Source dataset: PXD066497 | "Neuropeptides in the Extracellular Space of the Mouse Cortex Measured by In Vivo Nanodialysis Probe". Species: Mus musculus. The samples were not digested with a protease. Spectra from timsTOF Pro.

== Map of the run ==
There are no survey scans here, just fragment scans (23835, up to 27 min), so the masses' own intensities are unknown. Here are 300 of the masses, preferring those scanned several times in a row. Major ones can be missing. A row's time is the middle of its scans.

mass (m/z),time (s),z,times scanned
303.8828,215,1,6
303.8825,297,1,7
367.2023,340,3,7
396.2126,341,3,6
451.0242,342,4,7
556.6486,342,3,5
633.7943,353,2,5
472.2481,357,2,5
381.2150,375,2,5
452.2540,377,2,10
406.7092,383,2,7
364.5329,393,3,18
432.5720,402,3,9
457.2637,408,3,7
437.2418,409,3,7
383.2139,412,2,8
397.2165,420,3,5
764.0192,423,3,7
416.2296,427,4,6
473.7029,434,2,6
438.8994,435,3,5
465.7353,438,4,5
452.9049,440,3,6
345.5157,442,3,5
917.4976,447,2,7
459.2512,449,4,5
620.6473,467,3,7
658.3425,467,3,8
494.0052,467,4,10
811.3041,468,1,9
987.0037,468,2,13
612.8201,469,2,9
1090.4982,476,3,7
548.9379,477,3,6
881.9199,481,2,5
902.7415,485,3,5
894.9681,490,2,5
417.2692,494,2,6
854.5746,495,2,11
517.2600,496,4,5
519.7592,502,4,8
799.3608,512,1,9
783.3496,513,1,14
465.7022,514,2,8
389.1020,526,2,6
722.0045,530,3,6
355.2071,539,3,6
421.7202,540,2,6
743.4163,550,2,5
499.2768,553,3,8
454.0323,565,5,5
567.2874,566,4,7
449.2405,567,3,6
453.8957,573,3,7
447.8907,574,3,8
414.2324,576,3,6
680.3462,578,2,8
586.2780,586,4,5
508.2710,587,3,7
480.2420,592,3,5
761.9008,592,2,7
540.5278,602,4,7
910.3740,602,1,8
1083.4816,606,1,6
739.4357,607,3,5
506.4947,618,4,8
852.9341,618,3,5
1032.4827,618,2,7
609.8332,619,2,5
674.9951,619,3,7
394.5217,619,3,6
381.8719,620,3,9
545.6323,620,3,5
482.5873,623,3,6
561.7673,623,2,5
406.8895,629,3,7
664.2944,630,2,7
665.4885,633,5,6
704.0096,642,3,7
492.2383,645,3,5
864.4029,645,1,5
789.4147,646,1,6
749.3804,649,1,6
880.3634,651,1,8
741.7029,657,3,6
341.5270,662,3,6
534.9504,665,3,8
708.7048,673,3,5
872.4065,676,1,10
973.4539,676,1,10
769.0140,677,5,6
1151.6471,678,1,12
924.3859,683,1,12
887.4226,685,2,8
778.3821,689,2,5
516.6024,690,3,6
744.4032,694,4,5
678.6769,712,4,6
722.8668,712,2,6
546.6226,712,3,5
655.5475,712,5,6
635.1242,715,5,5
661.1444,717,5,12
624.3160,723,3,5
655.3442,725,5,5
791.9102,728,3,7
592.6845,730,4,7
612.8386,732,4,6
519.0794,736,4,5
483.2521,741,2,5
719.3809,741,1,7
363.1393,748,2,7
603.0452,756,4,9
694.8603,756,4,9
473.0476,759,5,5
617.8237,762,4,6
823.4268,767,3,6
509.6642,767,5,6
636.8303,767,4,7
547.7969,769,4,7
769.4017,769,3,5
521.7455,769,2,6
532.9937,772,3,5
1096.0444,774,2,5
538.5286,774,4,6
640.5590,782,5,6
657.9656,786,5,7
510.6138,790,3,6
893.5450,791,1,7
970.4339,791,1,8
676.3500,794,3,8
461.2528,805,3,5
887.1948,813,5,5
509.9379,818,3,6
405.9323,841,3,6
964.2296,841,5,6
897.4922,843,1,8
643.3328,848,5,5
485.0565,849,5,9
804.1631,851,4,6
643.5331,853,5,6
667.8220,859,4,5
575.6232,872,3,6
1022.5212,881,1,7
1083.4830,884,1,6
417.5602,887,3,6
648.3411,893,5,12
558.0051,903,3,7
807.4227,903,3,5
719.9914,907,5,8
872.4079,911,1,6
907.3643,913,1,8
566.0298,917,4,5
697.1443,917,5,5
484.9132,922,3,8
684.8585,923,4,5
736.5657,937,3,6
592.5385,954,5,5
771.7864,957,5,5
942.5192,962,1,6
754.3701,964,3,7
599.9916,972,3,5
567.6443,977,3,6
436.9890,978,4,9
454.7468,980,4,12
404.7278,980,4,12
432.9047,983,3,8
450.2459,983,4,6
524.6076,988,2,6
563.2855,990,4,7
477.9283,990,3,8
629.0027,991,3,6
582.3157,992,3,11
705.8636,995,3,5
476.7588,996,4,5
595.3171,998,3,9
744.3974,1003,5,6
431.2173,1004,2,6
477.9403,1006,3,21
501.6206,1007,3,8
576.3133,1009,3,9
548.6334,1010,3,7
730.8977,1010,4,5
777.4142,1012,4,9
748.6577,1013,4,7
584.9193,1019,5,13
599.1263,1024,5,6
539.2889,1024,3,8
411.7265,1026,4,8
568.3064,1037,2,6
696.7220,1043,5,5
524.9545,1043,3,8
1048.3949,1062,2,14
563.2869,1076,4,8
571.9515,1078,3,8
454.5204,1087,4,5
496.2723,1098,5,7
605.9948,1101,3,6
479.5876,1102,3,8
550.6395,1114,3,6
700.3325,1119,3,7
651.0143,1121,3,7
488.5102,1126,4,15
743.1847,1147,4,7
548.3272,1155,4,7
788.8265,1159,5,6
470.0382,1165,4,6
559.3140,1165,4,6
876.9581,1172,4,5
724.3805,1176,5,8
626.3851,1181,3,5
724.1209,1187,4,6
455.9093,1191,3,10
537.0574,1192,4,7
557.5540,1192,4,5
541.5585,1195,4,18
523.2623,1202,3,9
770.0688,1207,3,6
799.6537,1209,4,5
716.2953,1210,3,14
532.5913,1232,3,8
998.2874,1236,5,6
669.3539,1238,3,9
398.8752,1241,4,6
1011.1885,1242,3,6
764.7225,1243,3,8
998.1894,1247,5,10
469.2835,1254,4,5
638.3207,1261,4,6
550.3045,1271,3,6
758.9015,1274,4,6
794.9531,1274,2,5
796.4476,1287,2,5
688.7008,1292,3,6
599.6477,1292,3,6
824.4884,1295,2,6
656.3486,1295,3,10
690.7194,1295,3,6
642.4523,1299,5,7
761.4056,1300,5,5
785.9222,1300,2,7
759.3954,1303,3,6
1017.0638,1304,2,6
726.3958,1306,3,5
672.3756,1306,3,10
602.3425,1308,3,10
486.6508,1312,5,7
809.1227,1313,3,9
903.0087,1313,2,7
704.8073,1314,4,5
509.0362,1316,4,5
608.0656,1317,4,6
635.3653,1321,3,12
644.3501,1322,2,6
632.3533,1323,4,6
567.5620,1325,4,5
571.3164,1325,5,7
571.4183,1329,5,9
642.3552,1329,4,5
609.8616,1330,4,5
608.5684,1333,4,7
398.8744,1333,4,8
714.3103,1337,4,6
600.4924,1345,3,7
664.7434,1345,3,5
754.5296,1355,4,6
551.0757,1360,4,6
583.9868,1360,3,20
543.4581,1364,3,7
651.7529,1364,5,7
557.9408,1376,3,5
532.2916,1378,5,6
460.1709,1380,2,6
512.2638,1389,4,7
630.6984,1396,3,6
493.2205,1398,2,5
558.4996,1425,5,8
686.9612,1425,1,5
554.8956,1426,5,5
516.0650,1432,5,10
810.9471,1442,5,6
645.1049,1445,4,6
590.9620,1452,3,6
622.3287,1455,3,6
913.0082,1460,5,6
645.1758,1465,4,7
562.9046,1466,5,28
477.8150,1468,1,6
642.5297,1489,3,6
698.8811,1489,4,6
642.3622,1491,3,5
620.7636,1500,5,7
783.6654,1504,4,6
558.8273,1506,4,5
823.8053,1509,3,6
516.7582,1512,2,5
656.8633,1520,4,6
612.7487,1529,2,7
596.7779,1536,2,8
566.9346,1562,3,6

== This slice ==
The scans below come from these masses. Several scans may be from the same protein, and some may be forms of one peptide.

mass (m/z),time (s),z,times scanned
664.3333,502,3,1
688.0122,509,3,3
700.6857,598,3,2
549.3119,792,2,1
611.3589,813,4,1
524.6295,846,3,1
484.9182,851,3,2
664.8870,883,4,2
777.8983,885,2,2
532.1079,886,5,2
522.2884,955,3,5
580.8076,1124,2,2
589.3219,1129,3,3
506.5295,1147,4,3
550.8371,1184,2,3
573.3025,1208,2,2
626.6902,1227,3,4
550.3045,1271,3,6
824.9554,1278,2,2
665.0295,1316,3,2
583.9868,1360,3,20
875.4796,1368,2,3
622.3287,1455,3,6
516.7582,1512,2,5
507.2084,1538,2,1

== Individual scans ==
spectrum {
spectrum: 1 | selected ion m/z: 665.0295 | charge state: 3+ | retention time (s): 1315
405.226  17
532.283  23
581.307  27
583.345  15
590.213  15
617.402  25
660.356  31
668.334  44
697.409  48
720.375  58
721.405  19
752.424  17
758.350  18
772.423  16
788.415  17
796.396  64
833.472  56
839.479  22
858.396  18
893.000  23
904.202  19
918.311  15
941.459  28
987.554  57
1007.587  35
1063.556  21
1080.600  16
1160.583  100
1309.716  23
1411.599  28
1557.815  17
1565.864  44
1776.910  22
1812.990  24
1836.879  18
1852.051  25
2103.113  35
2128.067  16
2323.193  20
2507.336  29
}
Fragment assignments: 532.283 is y9++; 668.334 is y5; 796.396 is y6; 833.472 is b7; 839.479 is y14++; 987.554 is b9; 1063.556 is y9
Top candidate: DTVIKYLPGPLQDMFKK (confidence 0.45); alternatively DTVLKYLPGPLQDMFKK (confidence 0.45)
Leucine and isoleucine cannot be told apart here.
Source protein: Complexin-2 (Cplx2, P84086) (or a close relative)

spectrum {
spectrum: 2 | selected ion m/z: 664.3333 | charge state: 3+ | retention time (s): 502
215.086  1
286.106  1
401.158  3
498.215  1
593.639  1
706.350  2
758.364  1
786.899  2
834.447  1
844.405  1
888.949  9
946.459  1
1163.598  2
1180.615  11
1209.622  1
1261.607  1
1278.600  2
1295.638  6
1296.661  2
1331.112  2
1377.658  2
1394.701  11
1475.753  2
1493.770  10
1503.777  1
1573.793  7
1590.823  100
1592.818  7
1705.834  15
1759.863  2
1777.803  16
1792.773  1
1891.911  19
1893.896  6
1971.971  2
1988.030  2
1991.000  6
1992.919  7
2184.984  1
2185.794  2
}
Fragment assignments: 498.215 is b5; 834.447 is y7-NH3; 888.949 is y16++; 946.459 is y17++; 1180.615 is y10; 1278.600 is y11-NH3; 1295.638 is y11; 1394.701 is y12; 1475.753 is y13-H2O; 1493.770 is y13; 1573.793 is y14-NH3; 1590.823 is y14; 1705.834 is y15; 1759.863 is y16-NH3; 1891.911 is y17
Top candidate: VDADPVVDNSQKRYRAAS (confidence 0.90)
Source protein: Cytosolic acyl coenzyme A thioester hydrolase (Acot7, Q91V12)

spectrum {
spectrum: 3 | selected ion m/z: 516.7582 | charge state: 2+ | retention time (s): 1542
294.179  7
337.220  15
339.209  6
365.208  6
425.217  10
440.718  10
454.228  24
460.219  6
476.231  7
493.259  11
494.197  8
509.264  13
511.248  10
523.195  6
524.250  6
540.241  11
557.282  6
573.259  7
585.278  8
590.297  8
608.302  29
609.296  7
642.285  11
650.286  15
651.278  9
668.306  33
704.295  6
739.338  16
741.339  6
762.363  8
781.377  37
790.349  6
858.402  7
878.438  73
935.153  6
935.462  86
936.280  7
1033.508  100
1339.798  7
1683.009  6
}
Fragment assignments: 294.179 is y2; 425.217 is y3; 454.228 is internal PLQD; 540.241 is y4; 590.297 is b6-H2O; 608.302 is b6; 650.286 is y5-H2O; 651.278 is y5-NH3; 668.306 is y5; 739.338 is b7; 781.377 is y6; 878.438 is y7; 935.462 is y8
Top candidate: PGPLQDMFK (confidence 0.99)
Source protein: Complexin-2 (Cplx2, P84086) (or a close relative)

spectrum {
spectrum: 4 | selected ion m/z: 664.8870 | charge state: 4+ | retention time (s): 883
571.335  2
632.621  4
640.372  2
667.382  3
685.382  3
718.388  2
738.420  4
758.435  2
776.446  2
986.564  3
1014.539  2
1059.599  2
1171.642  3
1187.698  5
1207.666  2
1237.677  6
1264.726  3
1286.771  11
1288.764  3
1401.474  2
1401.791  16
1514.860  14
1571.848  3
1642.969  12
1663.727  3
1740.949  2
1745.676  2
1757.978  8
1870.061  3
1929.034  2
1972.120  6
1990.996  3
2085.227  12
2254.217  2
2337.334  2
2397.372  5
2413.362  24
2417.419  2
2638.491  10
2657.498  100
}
Fragment assignments: 632.621 is y22++++; 667.382 is b6-H2O; 685.382 is b6; 718.388 is y6; 776.446 is y20+++; 986.564 is y17++; 1014.539 is b9; 1059.599 is y9; 1187.698 is y10; 1286.771 is y11; 1401.791 is y12; 1514.860 is y13; 1642.969 is y14; 1740.949 is y15-NH3; 1757.978 is y15; 1972.120 is y17; 2085.227 is y18; 2397.372 is y21-NH3
Top candidate: (ac)-SLSNKLTLDKLDVKGKRVVMRVD (confidence 0.99)
Source protein: Phosphoglycerate kinase 1 (Pgk1, P09411)

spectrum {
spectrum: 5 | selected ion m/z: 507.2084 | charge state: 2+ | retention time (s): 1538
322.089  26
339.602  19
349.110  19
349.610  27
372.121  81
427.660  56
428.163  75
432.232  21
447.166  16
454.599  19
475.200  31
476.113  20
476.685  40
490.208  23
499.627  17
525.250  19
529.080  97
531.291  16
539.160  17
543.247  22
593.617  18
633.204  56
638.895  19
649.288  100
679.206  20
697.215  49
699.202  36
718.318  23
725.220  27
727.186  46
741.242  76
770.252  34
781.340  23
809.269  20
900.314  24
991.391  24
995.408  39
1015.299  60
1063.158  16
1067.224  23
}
Fragment assignments: no assignments
Top candidate: unidentified

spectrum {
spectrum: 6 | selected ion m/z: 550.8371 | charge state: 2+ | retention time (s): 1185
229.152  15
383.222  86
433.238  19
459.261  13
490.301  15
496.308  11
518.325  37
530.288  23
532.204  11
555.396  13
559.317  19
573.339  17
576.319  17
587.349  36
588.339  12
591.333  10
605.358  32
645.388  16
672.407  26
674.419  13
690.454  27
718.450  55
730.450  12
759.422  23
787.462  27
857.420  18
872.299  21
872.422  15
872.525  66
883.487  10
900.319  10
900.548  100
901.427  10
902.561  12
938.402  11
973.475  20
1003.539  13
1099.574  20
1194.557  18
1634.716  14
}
Fragment assignments: 229.152 is y2; 383.222 is y4; 496.308 is y5; 518.325 is internal IKYL; 587.349 is b5-H2O; 588.339 is b5-NH3; 605.358 is b5; 718.450 is b6; 787.462 is y7; 872.525 is b8; 900.548 is y8
Top candidate: TVIKYLPGPL (confidence 0.50); alternatively TVLKYLPGPL (confidence 0.50)
Leucine and isoleucine cannot be told apart here.
Source protein: Complexin-2 (Cplx2, P84086) (or a close relative)

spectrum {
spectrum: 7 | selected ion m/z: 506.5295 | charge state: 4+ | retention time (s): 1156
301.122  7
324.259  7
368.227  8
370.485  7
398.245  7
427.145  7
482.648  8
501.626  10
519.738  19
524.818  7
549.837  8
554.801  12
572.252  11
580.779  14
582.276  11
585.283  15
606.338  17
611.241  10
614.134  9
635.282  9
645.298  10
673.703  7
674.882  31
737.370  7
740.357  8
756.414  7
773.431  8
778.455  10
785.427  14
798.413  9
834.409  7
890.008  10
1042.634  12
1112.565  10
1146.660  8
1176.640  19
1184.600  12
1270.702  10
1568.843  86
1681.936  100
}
Fragment assignments: no assignments
Top candidate: no confident match

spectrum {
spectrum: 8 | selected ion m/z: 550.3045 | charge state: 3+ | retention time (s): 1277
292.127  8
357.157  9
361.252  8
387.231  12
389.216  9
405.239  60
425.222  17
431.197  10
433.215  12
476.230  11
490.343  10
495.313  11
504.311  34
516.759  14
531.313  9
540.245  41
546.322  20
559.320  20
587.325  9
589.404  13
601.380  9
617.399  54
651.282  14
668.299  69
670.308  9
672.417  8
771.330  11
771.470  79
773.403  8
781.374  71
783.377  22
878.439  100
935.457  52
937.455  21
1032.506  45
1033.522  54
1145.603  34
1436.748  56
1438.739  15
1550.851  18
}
Fragment assignments: 425.222 is y3; 504.311 is b4; 516.759 is y9++; 540.245 is y4; 546.322 is b10-H2O++; 589.404 is a5; 617.399 is b5; 651.282 is y5-NH3; 668.299 is y5; 771.470 is b7; 781.374 is y6; 878.439 is y7; 935.457 is y8; 1032.506 is y9; 1145.603 is y10; 1436.748 is y12
Top candidate: VIKYLPGPLQDMFK (confidence 0.50); alternatively VLKYLPGPLQDMFK (confidence 0.50)
Leucine and isoleucine cannot be told apart here.
Source protein: Complexin-2 (Cplx2, P84086) (or a close relative)

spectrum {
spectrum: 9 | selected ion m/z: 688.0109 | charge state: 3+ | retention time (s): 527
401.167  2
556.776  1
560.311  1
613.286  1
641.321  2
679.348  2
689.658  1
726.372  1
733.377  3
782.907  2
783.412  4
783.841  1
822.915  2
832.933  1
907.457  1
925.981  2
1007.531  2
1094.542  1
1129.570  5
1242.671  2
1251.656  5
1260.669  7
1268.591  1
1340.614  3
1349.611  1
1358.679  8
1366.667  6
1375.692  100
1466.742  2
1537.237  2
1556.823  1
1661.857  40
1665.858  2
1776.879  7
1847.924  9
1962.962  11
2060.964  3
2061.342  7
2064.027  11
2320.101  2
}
Against scan 2, this peptide measures about 71.03 Da heavier. Shifted by that mass: that scan's y10 to 1251.656 (y11 here), y11 to 1366.667 (y12 here), y14 to 1661.857 (y15 here), y15 to 1776.879 (y16 here), y17 to 1962.962 (y18 here).
Fragment assignments: 401.167 is b4; 560.311 is y10-H2O++; 733.377 is y13++; 782.907 is y14++; 822.915 is y15-NH3++; 1251.656 is y11; 1268.591 is b12; 1366.667 is y12; 1661.857 is y15; 1776.879 is y16; 1847.924 is y17; 1962.962 is y18
Top candidate: VDADPVVDNSQKRYRAASA (confidence 0.99)
Source protein: Cytosolic acyl coenzyme A thioester hydrolase (Acot7, Q91V12)

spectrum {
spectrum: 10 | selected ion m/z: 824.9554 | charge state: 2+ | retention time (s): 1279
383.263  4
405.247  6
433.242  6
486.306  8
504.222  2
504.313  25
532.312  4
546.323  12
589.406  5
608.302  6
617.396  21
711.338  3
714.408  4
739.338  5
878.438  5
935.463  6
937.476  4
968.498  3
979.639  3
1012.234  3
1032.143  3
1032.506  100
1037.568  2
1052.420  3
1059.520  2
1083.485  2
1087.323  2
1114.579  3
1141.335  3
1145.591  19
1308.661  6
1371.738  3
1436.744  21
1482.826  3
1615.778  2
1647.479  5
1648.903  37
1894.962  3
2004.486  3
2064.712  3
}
Fragment assignments: 405.247 is internal IKY; 486.306 is b4-H2O; 504.313 is b4; 546.323 is b10-H2O++; 608.302 is internal PGPLQD; 617.396 is b5; 878.438 is y7; 935.463 is y8; 1032.506 is y9; 1145.591 is y10; 1308.661 is y11; 1436.744 is y12; 1648.903 is precursor
Top candidate: VIKYLPGPLQDMFK (confidence 0.45); alternatively VLKYLPGPLQDMFK (confidence 0.45)
Leucine and isoleucine cannot be told apart here.
Source protein: Complexin-2 (Cplx2, P84086) (or a close relative)

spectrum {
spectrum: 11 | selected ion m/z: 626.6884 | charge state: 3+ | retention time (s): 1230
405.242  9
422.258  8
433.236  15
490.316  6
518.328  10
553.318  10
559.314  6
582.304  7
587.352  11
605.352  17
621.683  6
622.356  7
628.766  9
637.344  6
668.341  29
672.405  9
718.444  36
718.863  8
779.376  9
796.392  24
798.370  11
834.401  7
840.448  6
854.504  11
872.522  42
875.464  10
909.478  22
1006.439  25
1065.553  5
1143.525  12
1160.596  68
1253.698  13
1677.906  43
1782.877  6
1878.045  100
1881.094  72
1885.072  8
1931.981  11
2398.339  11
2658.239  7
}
Fragment assignments: 405.242 is y3-NH3; 518.328 is internal IKYL; 553.318 is y4; 587.352 is b5-H2O; 605.352 is b5; 637.344 is y11++; 668.341 is y5; 718.444 is b6; 779.376 is y6-NH3; 796.392 is y6; 854.504 is b8-H2O; 872.522 is b8; 909.478 is y7; 1160.596 is y10; 1677.906 is y14; 1878.045 is precursor
Top candidate: TVIKYLPGPLQDMFKK (confidence 0.45); alternatively TVLKYLPGPLQDMFKK (confidence 0.45)
Leucine and isoleucine cannot be told apart here.
Source protein: Complexin-2 (Cplx2, P84086) (or a close relative)

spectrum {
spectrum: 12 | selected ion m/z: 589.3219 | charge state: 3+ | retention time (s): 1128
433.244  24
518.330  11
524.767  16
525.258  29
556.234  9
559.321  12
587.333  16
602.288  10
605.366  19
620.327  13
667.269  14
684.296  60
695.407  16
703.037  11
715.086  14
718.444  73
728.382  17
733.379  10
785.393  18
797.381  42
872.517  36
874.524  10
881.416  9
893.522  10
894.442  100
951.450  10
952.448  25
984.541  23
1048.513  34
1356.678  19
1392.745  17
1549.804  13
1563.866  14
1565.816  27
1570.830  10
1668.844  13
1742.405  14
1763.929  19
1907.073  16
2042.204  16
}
Fragment assignments: 518.330 is internal IKYL; 524.767 is y9++; 556.234 is y4; 605.366 is b5; 667.269 is y5-NH3; 684.296 is y5; 718.444 is b6; 728.382 is b13-NH3++; 733.379 is y6-CH4SO; 797.381 is y6; 872.517 is b8; 894.442 is y7; 951.450 is y8; 1048.513 is y9; 1565.816 is y13
Top candidate: TVIKYLPGPLQDM(ox)FK (confidence 0.50); alternatively TVLKYLPGPLQDM(ox)FK (confidence 0.50)
Leucine and isoleucine cannot be told apart here.
Source protein: Complexin-2 (Cplx2, P84086) (or a close relative)

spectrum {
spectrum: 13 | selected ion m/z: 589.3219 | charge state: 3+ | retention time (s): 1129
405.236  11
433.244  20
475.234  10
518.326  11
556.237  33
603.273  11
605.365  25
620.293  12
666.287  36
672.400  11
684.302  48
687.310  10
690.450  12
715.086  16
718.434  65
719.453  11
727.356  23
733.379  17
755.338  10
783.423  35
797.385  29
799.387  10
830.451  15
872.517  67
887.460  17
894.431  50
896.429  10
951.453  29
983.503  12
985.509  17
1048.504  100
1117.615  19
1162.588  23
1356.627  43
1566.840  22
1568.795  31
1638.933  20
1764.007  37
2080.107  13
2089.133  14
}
Fragment assignments: 518.326 is internal IKYL; 556.237 is y4; 605.365 is b5; 666.287 is y5-H2O; 684.302 is y5; 690.450 is a6; 718.434 is b6; 733.379 is y6-CH4SO; 783.423 is y13++; 797.385 is y6; 872.517 is b8; 887.460 is y8-CH4SO; 894.431 is y7; 951.453 is y8; 1048.504 is y9
Top candidate: TVIKYLPGPLQDM(ox)FK (confidence 0.50); alternatively TVLKYLPGPLQDM(ox)FK (confidence 0.50)
Leucine and isoleucine cannot be told apart here.
Source protein: Complexin-2 (Cplx2, P84086) (or a close relative)

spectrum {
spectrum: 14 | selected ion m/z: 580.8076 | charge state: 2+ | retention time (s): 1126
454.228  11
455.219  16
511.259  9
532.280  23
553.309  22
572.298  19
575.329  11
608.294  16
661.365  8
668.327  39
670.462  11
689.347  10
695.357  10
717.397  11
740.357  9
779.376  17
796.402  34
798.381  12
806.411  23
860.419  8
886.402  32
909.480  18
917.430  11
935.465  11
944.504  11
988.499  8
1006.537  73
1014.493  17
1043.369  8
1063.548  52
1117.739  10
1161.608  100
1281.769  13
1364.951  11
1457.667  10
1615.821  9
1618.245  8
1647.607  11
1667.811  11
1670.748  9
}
Against scan 3, the neutral mass is about 128.10 Da heavier. Recurring here: that scan's b6. Shifted by that mass: scan 3's y3 to 553.309 (y4 here), y4 to 668.327 (y5 here), y5 to 796.402 (y6 here), y6 to 909.480 (y7 here), y7 to 1006.537 (y8 here).
Fragment assignments: 454.228 is internal PLQD; 532.280 is y9++; 553.309 is y4; 572.298 is precursor-NH3++; 608.294 is b6; 668.327 is y5; 779.376 is y6-NH3; 796.402 is y6; 886.402 is b8; 909.480 is y7; 988.499 is y8-H2O; 1006.537 is y8; 1014.493 is b9; 1063.548 is y9
Top candidate: PGPLQDMFKK (confidence 0.99)
Source protein: Complexin-2 (Cplx2, P84086) (or a close relative)

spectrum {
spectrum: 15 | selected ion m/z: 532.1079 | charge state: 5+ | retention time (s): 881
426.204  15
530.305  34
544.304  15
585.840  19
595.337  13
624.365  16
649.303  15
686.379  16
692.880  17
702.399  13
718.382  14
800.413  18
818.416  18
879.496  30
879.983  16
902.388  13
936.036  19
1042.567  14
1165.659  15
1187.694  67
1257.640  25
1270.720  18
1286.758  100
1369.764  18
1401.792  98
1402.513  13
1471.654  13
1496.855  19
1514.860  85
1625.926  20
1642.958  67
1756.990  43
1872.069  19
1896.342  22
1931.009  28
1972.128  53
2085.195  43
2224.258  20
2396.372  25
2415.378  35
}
Same neutral mass as scan 4, in a different charge state and at about the same time. Recurring here: that scan's y6, y10, y11, y12, y13, y14, y17 and y18.
Fragment assignments: 530.305 is y9++; 585.840 is y10-NH3++; 624.365 is y16+++; 692.880 is y12-NH3++; 718.382 is y6; 879.496 is y15++; 936.036 is y16++; 1042.567 is y9-NH3; 1187.694 is y10; 1286.758 is y11; 1401.792 is y12; 1496.855 is y13-H2O; 1514.860 is y13; 1625.926 is y14-NH3; 1642.958 is y14; 1972.128 is y17; 2085.195 is y18; 2396.372 is y21-H2O
Top candidate: (ac)-SLSNKLTLDKLDVKGKRVVMRVD (confidence 0.99)
Source protein: Phosphoglycerate kinase 1 (Pgk1, P09411)

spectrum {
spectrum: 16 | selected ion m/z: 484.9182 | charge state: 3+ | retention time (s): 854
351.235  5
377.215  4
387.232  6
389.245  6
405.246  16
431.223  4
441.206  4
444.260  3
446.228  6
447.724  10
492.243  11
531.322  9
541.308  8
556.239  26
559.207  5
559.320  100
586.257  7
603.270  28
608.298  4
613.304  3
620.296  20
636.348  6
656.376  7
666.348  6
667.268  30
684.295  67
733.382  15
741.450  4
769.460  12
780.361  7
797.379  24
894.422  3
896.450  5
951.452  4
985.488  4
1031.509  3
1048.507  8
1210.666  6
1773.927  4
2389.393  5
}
Fragment assignments: 377.215 is y3-CH4SO; 387.232 is b3-H2O; 405.246 is b3; 431.223 is internal YLPG; 441.206 is y3; 447.724 is y7++; 492.243 is y4-CH4SO; 531.322 is a5; 541.308 is b5-H2O; 556.239 is y4; 559.320 is b5; 608.298 is internal PGPLQD; 620.296 is y5-CH4SO; 656.376 is b6; 667.268 is y5-NH3; 684.295 is y5; 733.382 is y6-CH4SO; 769.460 is b7; 780.361 is y6-NH3; 797.379 is y6; 894.422 is y7; 951.452 is y8; 1048.507 is y9
Top candidate: KYLPGPLQDM(ox)FK (confidence 0.99)
Source protein: Complexin-2 (Cplx2, P84086) (or a close relative)

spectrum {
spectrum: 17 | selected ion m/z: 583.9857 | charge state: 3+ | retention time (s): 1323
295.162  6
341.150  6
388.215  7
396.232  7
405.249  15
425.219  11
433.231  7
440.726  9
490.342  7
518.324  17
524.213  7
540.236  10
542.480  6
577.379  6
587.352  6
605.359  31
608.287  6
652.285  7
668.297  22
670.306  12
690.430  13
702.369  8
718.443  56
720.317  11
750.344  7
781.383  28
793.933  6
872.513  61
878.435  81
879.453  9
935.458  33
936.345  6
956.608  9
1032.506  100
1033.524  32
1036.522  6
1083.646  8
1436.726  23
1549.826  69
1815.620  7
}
Fragment assignments: 425.219 is y3; 518.324 is internal IKYL; 587.352 is b5-H2O; 605.359 is b5; 668.297 is y5; 718.443 is b6; 781.383 is y6; 872.513 is b8; 878.435 is y7; 935.458 is y8; 1032.506 is y9; 1549.826 is y13
Top candidate: TVIKYLPGPLQDMFK (confidence 0.50); alternatively TVLKYLPGPLQDMFK (confidence 0.50)
Leucine and isoleucine cannot be told apart here.
Source protein: Complexin-2 (Cplx2, P84086) (or a close relative)

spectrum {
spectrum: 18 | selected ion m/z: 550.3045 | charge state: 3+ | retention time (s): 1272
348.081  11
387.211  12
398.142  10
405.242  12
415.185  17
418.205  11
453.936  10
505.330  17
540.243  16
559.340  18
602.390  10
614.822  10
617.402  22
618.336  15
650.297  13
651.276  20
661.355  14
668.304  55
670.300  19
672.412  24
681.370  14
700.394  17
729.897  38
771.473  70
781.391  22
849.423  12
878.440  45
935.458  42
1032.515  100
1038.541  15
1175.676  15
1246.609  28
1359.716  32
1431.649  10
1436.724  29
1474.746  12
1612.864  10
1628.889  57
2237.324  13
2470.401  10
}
Fragment assignments: 540.243 is y4; 617.402 is b5; 650.297 is y5-H2O; 651.276 is y5-NH3; 668.304 is y5; 771.473 is b7; 781.391 is y6; 878.440 is y7; 935.458 is y8; 1032.515 is y9
Top candidate: VIKYLPGPLQDMFK (confidence 0.45); alternatively VLKYLPGPLQDMFK (confidence 0.45)
Leucine and isoleucine cannot be told apart here.
Source protein: Complexin-2 (Cplx2, P84086) (or a close relative)

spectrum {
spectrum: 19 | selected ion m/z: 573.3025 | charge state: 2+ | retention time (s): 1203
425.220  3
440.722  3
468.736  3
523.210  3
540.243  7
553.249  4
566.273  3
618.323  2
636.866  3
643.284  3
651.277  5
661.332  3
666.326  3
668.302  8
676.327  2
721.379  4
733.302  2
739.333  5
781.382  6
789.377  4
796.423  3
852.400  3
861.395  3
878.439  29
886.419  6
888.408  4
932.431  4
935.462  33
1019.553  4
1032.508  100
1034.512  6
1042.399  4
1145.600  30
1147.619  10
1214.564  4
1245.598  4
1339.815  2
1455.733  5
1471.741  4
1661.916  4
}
Against scan 3, this peptide measures about 113.09 Da heavier. The peaks in common include scan 3's y3, y4, y5, y6, y7 and y8. Shifted by that mass: that scan's b6 to 721.379 (b7 here).
Fragment assignments: 425.220 is y3; 523.210 is y4-NH3; 540.243 is y4; 651.277 is y5-NH3; 668.302 is y5; 721.379 is b7; 781.382 is y6; 861.395 is y7-NH3; 878.439 is y7; 935.462 is y8; 1032.508 is y9; 1145.600 is precursor
Top candidate: LPGPLQDMFK (confidence 0.99)
Source protein: Complexin-2 (Cplx2, P84086) (or a close relative)

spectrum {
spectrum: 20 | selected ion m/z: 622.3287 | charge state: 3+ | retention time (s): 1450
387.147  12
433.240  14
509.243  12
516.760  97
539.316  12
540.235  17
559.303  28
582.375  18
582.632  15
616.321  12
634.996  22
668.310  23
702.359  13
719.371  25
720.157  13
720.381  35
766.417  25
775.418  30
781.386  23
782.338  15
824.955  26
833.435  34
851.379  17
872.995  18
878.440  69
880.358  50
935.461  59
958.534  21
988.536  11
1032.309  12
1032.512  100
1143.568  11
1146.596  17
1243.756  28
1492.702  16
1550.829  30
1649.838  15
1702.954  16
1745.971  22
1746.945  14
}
Fragment assignments: 516.760 is y9++; 539.316 is b5-H2O; 616.321 is precursor-H2O+++; 766.417 is y13-H2O++; 775.418 is y13++; 781.386 is y6; 824.955 is y14++; 878.440 is y7; 935.461 is y8; 1032.512 is y9
Top candidate: DTVIKYLPGPLQDMFK (confidence 0.50); alternatively DTVLKYLPGPLQDMFK (confidence 0.50)
Leucine and isoleucine cannot be told apart here.
Source protein: Complexin-2 (Cplx2, P84086) (or a close relative)

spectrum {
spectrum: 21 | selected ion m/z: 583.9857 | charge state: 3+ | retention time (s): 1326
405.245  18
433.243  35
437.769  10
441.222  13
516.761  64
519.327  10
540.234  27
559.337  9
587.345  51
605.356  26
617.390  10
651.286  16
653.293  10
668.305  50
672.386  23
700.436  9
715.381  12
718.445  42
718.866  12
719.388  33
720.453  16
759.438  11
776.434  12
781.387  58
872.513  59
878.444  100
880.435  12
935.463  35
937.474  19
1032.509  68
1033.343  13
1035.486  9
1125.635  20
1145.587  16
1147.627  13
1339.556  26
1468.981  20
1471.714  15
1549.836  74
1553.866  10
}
Fragment assignments: 405.245 is internal IKY; 516.761 is y9++; 587.345 is b5-H2O; 605.356 is b5; 651.286 is y5-NH3; 668.305 is y5; 700.436 is b6-H2O; 718.445 is b6; 718.866 is y12++; 781.387 is y6; 872.513 is b8; 878.444 is y7; 935.463 is y8; 1032.509 is y9; 1145.587 is y10; 1549.836 is y13
Top candidate: TVIKYLPGPLQDMFK (confidence 0.50); alternatively TVLKYLPGPLQDMFK (confidence 0.50)
Leucine and isoleucine cannot be told apart here.
Source protein: Complexin-2 (Cplx2, P84086) (or a close relative)

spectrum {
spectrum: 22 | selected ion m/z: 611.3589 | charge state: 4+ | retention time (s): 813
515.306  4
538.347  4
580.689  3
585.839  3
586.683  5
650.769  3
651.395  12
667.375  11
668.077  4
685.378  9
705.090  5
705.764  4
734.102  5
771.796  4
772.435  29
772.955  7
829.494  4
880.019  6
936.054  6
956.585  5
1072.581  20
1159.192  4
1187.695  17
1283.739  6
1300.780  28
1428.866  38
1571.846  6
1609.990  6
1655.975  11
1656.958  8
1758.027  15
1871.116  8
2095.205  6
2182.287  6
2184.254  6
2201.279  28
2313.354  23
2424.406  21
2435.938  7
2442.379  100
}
Compared with scan 15, the neutral mass is about 214.10 Da lighter. Shifted by that mass: scan 15's y12 to 1187.695 (y10 here), y13 to 1300.780 (y11 here), y14 to 1428.866 (y12 here), y17 to 1758.027 (y15 here), y18 to 1871.116 (y16 here).
Fragment assignments: 515.306 is y13+++; 585.839 is y10-NH3++; 586.683 is y15+++; 667.375 is b6-H2O; 685.378 is b6; 705.090 is y18+++; 734.102 is y19+++; 771.796 is y20+++; 936.054 is y16++; 956.585 is y8-NH3; 1187.695 is y10; 1283.739 is y11-NH3; 1300.780 is y11; 1428.866 is y12; 1758.027 is y15; 1871.116 is y16; 2182.287 is y19-H2O; 2313.354 is y20
Top candidate: (ac)-SLSNKLTLDKLDVKGKRVVMR (confidence 0.90)
Source protein: Phosphoglycerate kinase 1 (Pgk1, P09411)

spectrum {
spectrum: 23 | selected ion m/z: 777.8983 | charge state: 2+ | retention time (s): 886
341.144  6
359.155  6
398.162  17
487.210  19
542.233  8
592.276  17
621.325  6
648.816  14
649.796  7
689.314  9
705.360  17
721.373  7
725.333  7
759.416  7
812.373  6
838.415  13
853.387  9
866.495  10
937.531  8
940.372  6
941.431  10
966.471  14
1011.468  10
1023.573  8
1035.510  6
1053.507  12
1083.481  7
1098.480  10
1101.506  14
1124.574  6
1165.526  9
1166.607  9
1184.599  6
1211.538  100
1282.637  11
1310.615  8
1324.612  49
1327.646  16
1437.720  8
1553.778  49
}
Fragment assignments: 341.144 is b4-H2O; 359.155 is b4; 398.162 is b5-H2O; 487.210 is b6; 721.373 is y14++; 866.495 is y7; 937.531 is y8; 1083.481 is b11; 1211.538 is b12; 1324.612 is b13; 1437.720 is b14
Top candidate: (ac)-ASASGAMAKHEQILV (confidence 0.99)
Source protein: Vesicle-associated membrane protein-associated protein A (Vapa, Q9WV55)

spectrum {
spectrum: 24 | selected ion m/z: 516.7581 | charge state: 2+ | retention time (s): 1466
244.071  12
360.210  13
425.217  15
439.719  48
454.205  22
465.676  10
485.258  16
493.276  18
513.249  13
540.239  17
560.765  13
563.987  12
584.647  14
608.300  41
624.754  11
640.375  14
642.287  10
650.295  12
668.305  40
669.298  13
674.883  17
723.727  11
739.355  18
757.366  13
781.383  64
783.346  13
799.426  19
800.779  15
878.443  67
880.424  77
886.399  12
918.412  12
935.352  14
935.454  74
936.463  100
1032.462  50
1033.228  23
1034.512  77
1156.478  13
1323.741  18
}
The same precursor as scan 3. The peaks in common include that scan's b6, b7, y3, y4, y5, y6, y7 and y8.
Fragment assignments: 425.217 is y3; 439.719 is y7++; 493.276 is b5; 540.239 is y4; 608.300 is b6; 650.295 is y5-H2O; 668.305 is y5; 739.355 is b7; 781.383 is y6; 878.443 is y7; 886.399 is b8; 918.412 is y8-NH3; 935.454 is y8
Top candidate: PGPLQDMFK (confidence 0.99)
Source protein: Complexin-2 (Cplx2, P84086) (or a close relative)

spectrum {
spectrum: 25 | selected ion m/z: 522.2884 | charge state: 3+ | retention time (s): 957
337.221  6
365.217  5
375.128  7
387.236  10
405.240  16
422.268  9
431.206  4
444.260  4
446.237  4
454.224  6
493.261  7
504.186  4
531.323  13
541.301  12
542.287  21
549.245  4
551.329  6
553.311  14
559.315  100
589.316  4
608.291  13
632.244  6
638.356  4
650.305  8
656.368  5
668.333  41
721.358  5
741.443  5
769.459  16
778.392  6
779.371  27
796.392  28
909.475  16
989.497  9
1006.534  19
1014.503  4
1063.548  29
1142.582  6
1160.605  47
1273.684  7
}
Against scan 14, the neutral mass is about 404.24 Da heavier. The peaks in common include that scan's y4, y5, y6, y7, y8 and y9.
Fragment assignments: 365.217 is internal LPGP; 375.128 is internal QDM; 387.236 is b3-H2O; 405.240 is b3; 422.268 is y3; 446.237 is y7-H2O++; 454.224 is internal PLQD; 531.323 is a5; 541.301 is b5-H2O; 542.287 is b5-NH3; 553.311 is y4; 559.315 is b5; 638.356 is b6-H2O; 656.368 is b6; 668.333 is y5; 769.459 is b7; 778.392 is y6-H2O; 779.371 is y6-NH3; 796.392 is y6; 909.475 is y7; 989.497 is y8-NH3; 1006.534 is y8; 1063.548 is y9; 1142.582 is y10-H2O; 1160.605 is y10; 1273.684 is y11
Top candidate: KYLPGPLQDMFKK (confidence 0.99)
Source protein: Complexin-2 (Cplx2, P84086) (or a close relative)

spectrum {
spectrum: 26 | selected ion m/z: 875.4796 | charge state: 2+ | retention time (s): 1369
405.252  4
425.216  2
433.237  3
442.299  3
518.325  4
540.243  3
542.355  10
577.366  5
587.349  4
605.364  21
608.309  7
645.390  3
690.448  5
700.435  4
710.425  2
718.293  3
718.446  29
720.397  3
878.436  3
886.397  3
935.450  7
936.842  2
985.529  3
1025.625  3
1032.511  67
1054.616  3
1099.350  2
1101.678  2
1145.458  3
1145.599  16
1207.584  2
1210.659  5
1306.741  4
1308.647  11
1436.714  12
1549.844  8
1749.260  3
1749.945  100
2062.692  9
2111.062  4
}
Fragment assignments: 425.216 is y3; 442.299 is b4; 540.243 is y4; 577.366 is a5; 587.349 is b5-H2O; 605.364 is b5; 690.448 is a6; 700.435 is b6-H2O; 718.446 is b6; 720.397 is b13-NH3++; 878.436 is y7; 935.450 is y8; 1032.511 is y9; 1145.599 is y10; 1308.647 is y11; 1549.844 is y13; 1749.945 is precursor
Top candidate: TVIKYLPGPLQDMFK (confidence 0.50); alternatively TVLKYLPGPLQDMFK (confidence 0.50)
Leucine and isoleucine cannot be told apart here.
Source protein: Complexin-2 (Cplx2, P84086) (or a close relative)

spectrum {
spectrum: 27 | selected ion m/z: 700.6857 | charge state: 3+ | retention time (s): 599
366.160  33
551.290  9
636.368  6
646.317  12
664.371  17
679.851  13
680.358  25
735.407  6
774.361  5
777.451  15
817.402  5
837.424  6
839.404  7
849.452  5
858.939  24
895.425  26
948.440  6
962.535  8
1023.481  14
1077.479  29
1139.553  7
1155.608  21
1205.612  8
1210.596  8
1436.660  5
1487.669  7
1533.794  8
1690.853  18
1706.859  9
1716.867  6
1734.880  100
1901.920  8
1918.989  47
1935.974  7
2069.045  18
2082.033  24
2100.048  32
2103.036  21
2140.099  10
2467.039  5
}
Fragment assignments: 366.160 is y3; 551.290 is b5; 664.371 is b6; 679.851 is b13-H2O++; 777.451 is b7; 817.402 is b15++; 858.939 is b16-H2O++; 895.425 is y8; 962.535 is b9; 1023.481 is y9; 1205.612 is b11; 1436.660 is y13; 1716.867 is b16-H2O; 1734.880 is b16; 1901.920 is b18-NH3; 1918.989 is b18
Top candidate: HGKVEIIANDQGNRTTPSY (confidence 0.90)
Source protein: Heat shock cognate 71 kDa protein (Hspa8, P63017) (or a close relative)

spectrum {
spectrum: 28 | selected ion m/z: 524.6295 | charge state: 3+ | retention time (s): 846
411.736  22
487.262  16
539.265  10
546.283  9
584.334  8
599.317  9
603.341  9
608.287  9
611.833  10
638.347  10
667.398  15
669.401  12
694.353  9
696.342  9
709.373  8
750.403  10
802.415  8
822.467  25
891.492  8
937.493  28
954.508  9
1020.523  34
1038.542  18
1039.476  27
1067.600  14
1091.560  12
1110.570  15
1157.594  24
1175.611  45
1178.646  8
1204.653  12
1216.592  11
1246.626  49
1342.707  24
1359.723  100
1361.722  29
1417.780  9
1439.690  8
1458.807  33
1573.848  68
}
Fragment assignments: 411.736 is y6++; 709.373 is y5; 750.403 is b7; 822.467 is y6; 937.493 is y7; 1020.523 is y8-H2O; 1038.542 is y8; 1157.594 is y9-H2O; 1175.611 is y9; 1246.626 is y10; 1342.707 is y11-NH3; 1359.723 is y11; 1458.807 is y12
Top candidate: IVLAHTDLRLFHH (confidence 0.99)
Source protein: Bifunctional purine biosynthesis protein ATIC (Atic, Q9CWJ9)

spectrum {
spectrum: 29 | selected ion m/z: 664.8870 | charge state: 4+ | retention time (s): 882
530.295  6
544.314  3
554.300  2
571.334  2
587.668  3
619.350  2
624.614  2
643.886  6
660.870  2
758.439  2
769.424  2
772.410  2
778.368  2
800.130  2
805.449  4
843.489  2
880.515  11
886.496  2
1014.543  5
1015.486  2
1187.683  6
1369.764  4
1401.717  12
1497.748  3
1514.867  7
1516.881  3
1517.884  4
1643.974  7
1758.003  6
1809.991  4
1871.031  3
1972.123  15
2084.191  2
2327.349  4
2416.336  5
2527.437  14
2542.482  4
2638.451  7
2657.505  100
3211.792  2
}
Same precursor as scan 4 and at about the same time. Recurring here: scan 4's b9, y10, y13, y15 and y17.
Fragment assignments: 530.295 is y9++; 554.300 is b5-H2O; 619.350 is b11-H2O++; 643.886 is y11++; 805.449 is y21+++; 1014.543 is b9; 1187.683 is y10; 1514.867 is y13; 1758.003 is y15; 1972.123 is y17; 2327.349 is y20; 2527.437 is y22
Top candidate: (ac)-SLSNKLTLDKLDVKGKRVVMRVD (confidence 0.90)
Source protein: Phosphoglycerate kinase 1 (Pgk1, P09411)

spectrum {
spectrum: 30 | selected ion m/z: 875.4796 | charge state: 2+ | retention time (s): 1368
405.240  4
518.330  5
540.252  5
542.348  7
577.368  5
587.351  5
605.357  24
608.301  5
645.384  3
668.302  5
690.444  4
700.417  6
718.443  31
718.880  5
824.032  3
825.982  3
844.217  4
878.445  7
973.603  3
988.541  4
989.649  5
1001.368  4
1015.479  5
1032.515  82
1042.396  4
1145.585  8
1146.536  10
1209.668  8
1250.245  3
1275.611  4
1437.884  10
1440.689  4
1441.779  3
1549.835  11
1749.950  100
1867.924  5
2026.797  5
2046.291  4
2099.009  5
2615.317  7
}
Fragment assignments: 518.330 is internal IKYL; 540.252 is y4; 577.368 is a5; 587.351 is b5-H2O; 605.357 is b5; 608.301 is internal PGPLQD; 668.302 is y5; 718.443 is b6; 718.880 is y12++; 878.445 is y7; 1015.479 is y9-NH3; 1032.515 is y9; 1145.585 is y10; 1549.835 is y13; 1749.950 is precursor
Top candidate: TVIKYLPGPLQDMFK (confidence 0.50); alternatively TVLKYLPGPLQDMFK (confidence 0.50)
Leucine and isoleucine cannot be told apart here.
Source protein: Complexin-2 (Cplx2, P84086) (or a close relative)

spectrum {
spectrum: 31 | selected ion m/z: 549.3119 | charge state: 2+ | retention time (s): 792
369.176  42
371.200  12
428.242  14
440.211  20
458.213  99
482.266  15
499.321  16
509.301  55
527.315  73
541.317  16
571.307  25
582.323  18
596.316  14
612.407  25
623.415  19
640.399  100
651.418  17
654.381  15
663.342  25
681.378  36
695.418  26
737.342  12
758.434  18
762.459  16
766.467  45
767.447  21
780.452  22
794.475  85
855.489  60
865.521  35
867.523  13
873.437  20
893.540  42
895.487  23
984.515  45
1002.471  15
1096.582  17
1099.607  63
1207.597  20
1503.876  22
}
Fragment assignments: 369.176 is internal PGVD; 440.211 is y5-H2O; 499.321 is a5; 509.301 is b5-H2O; 527.315 is b5; 571.307 is y6; 612.407 is a6; 640.399 is b6; 780.452 is y8-H2O; 794.475 is b8; 855.489 is y9; 893.540 is b9
Top candidate: LEGKVLPGVDA (confidence 0.99)
Source protein: Phosphoglycerate kinase 1 (Pgk1, P09411)

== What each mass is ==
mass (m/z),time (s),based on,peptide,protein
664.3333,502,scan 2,VDADPVVDNSQKRYRAAS,Acot7
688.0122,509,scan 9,VDADPVVDNSQKRYRAASA,Acot7
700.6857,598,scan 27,HGKVEIIANDQGNRTTPSY,Hspa8 (or a close relative)
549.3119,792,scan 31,LEGKVLPGVDA,Pgk1
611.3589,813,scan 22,(ac)-SLSNKLTLDKLDVKGKRVVMR,Pgk1
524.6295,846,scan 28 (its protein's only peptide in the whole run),IVLAHTDLRLFHH,Atic (rests on one peptide)
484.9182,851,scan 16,KYLPGPLQDM(ox)FK,Cplx2 (or a close relative)
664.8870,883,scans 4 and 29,(ac)-SLSNKLTLDKLDVKGKRVVMRVD,Pgk1
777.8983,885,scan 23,(ac)-ASASGAMAKHEQILV,Vapa
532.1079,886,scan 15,(ac)-SLSNKLTLDKLDVKGKRVVMRVD,Pgk1
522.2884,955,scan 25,KYLPGPLQDMFKK,Cplx2 (or a close relative)
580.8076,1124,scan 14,PGPLQDMFKK,Cplx2 (or a close relative)
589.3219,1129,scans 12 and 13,TVIKYLPGPLQDM(ox)FK (I or L uncertain),Cplx2 (or a close relative)
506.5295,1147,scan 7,not assigned,-
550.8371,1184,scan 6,TVIKYLPGPL (I or L uncertain),Cplx2 (or a close relative)
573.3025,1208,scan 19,LPGPLQDMFK,Cplx2 (or a close relative)
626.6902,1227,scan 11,TVIKYLPGPLQDMFKK (I or L uncertain),Cplx2 (or a close relative)
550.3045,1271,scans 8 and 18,VIKYLPGPLQDMFK (I or L uncertain),Cplx2 (or a close relative)
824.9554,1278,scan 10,VIKYLPGPLQDMFK (I or L uncertain),Cplx2 (or a close relative)
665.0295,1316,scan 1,DTVIKYLPGPLQDMFKK (I or L uncertain),Cplx2 (or a close relative)
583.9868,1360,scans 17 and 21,TVIKYLPGPLQDMFK (I or L uncertain),Cplx2 (or a close relative)
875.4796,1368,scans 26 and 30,TVIKYLPGPLQDMFK (I or L uncertain),Cplx2 (or a close relative)
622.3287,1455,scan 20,DTVIKYLPGPLQDMFK (I or L uncertain),Cplx2 (or a close relative)
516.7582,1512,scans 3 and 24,PGPLQDMFK,Cplx2 (or a close relative)
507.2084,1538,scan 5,not assigned,-

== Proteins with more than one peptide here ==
- Scans 1, 3, 6, 8, 10, 11, 12, 13, 14, 16, 17, 18, 19, 20, 21, 24, 25, 26 and 30: 11 peptides of Complexin-2 (Cplx2, P84086). These scans cover residues 118-134 of its 134 residues. Each could also come from a close relative.
- Scans 2 and 9: 2 peptides of Cytosolic acyl coenzyme A thioester hydrolase (Acot7, Q91V12). These scans cover residues 311-329 of its 381 residues.
- Scans 4, 15, 22, 29 and 31: 3 peptides of Phosphoglycerate kinase 1 (Pgk1, P09411). These scans cover residues 2-24 and 403-413 of its 417 residues.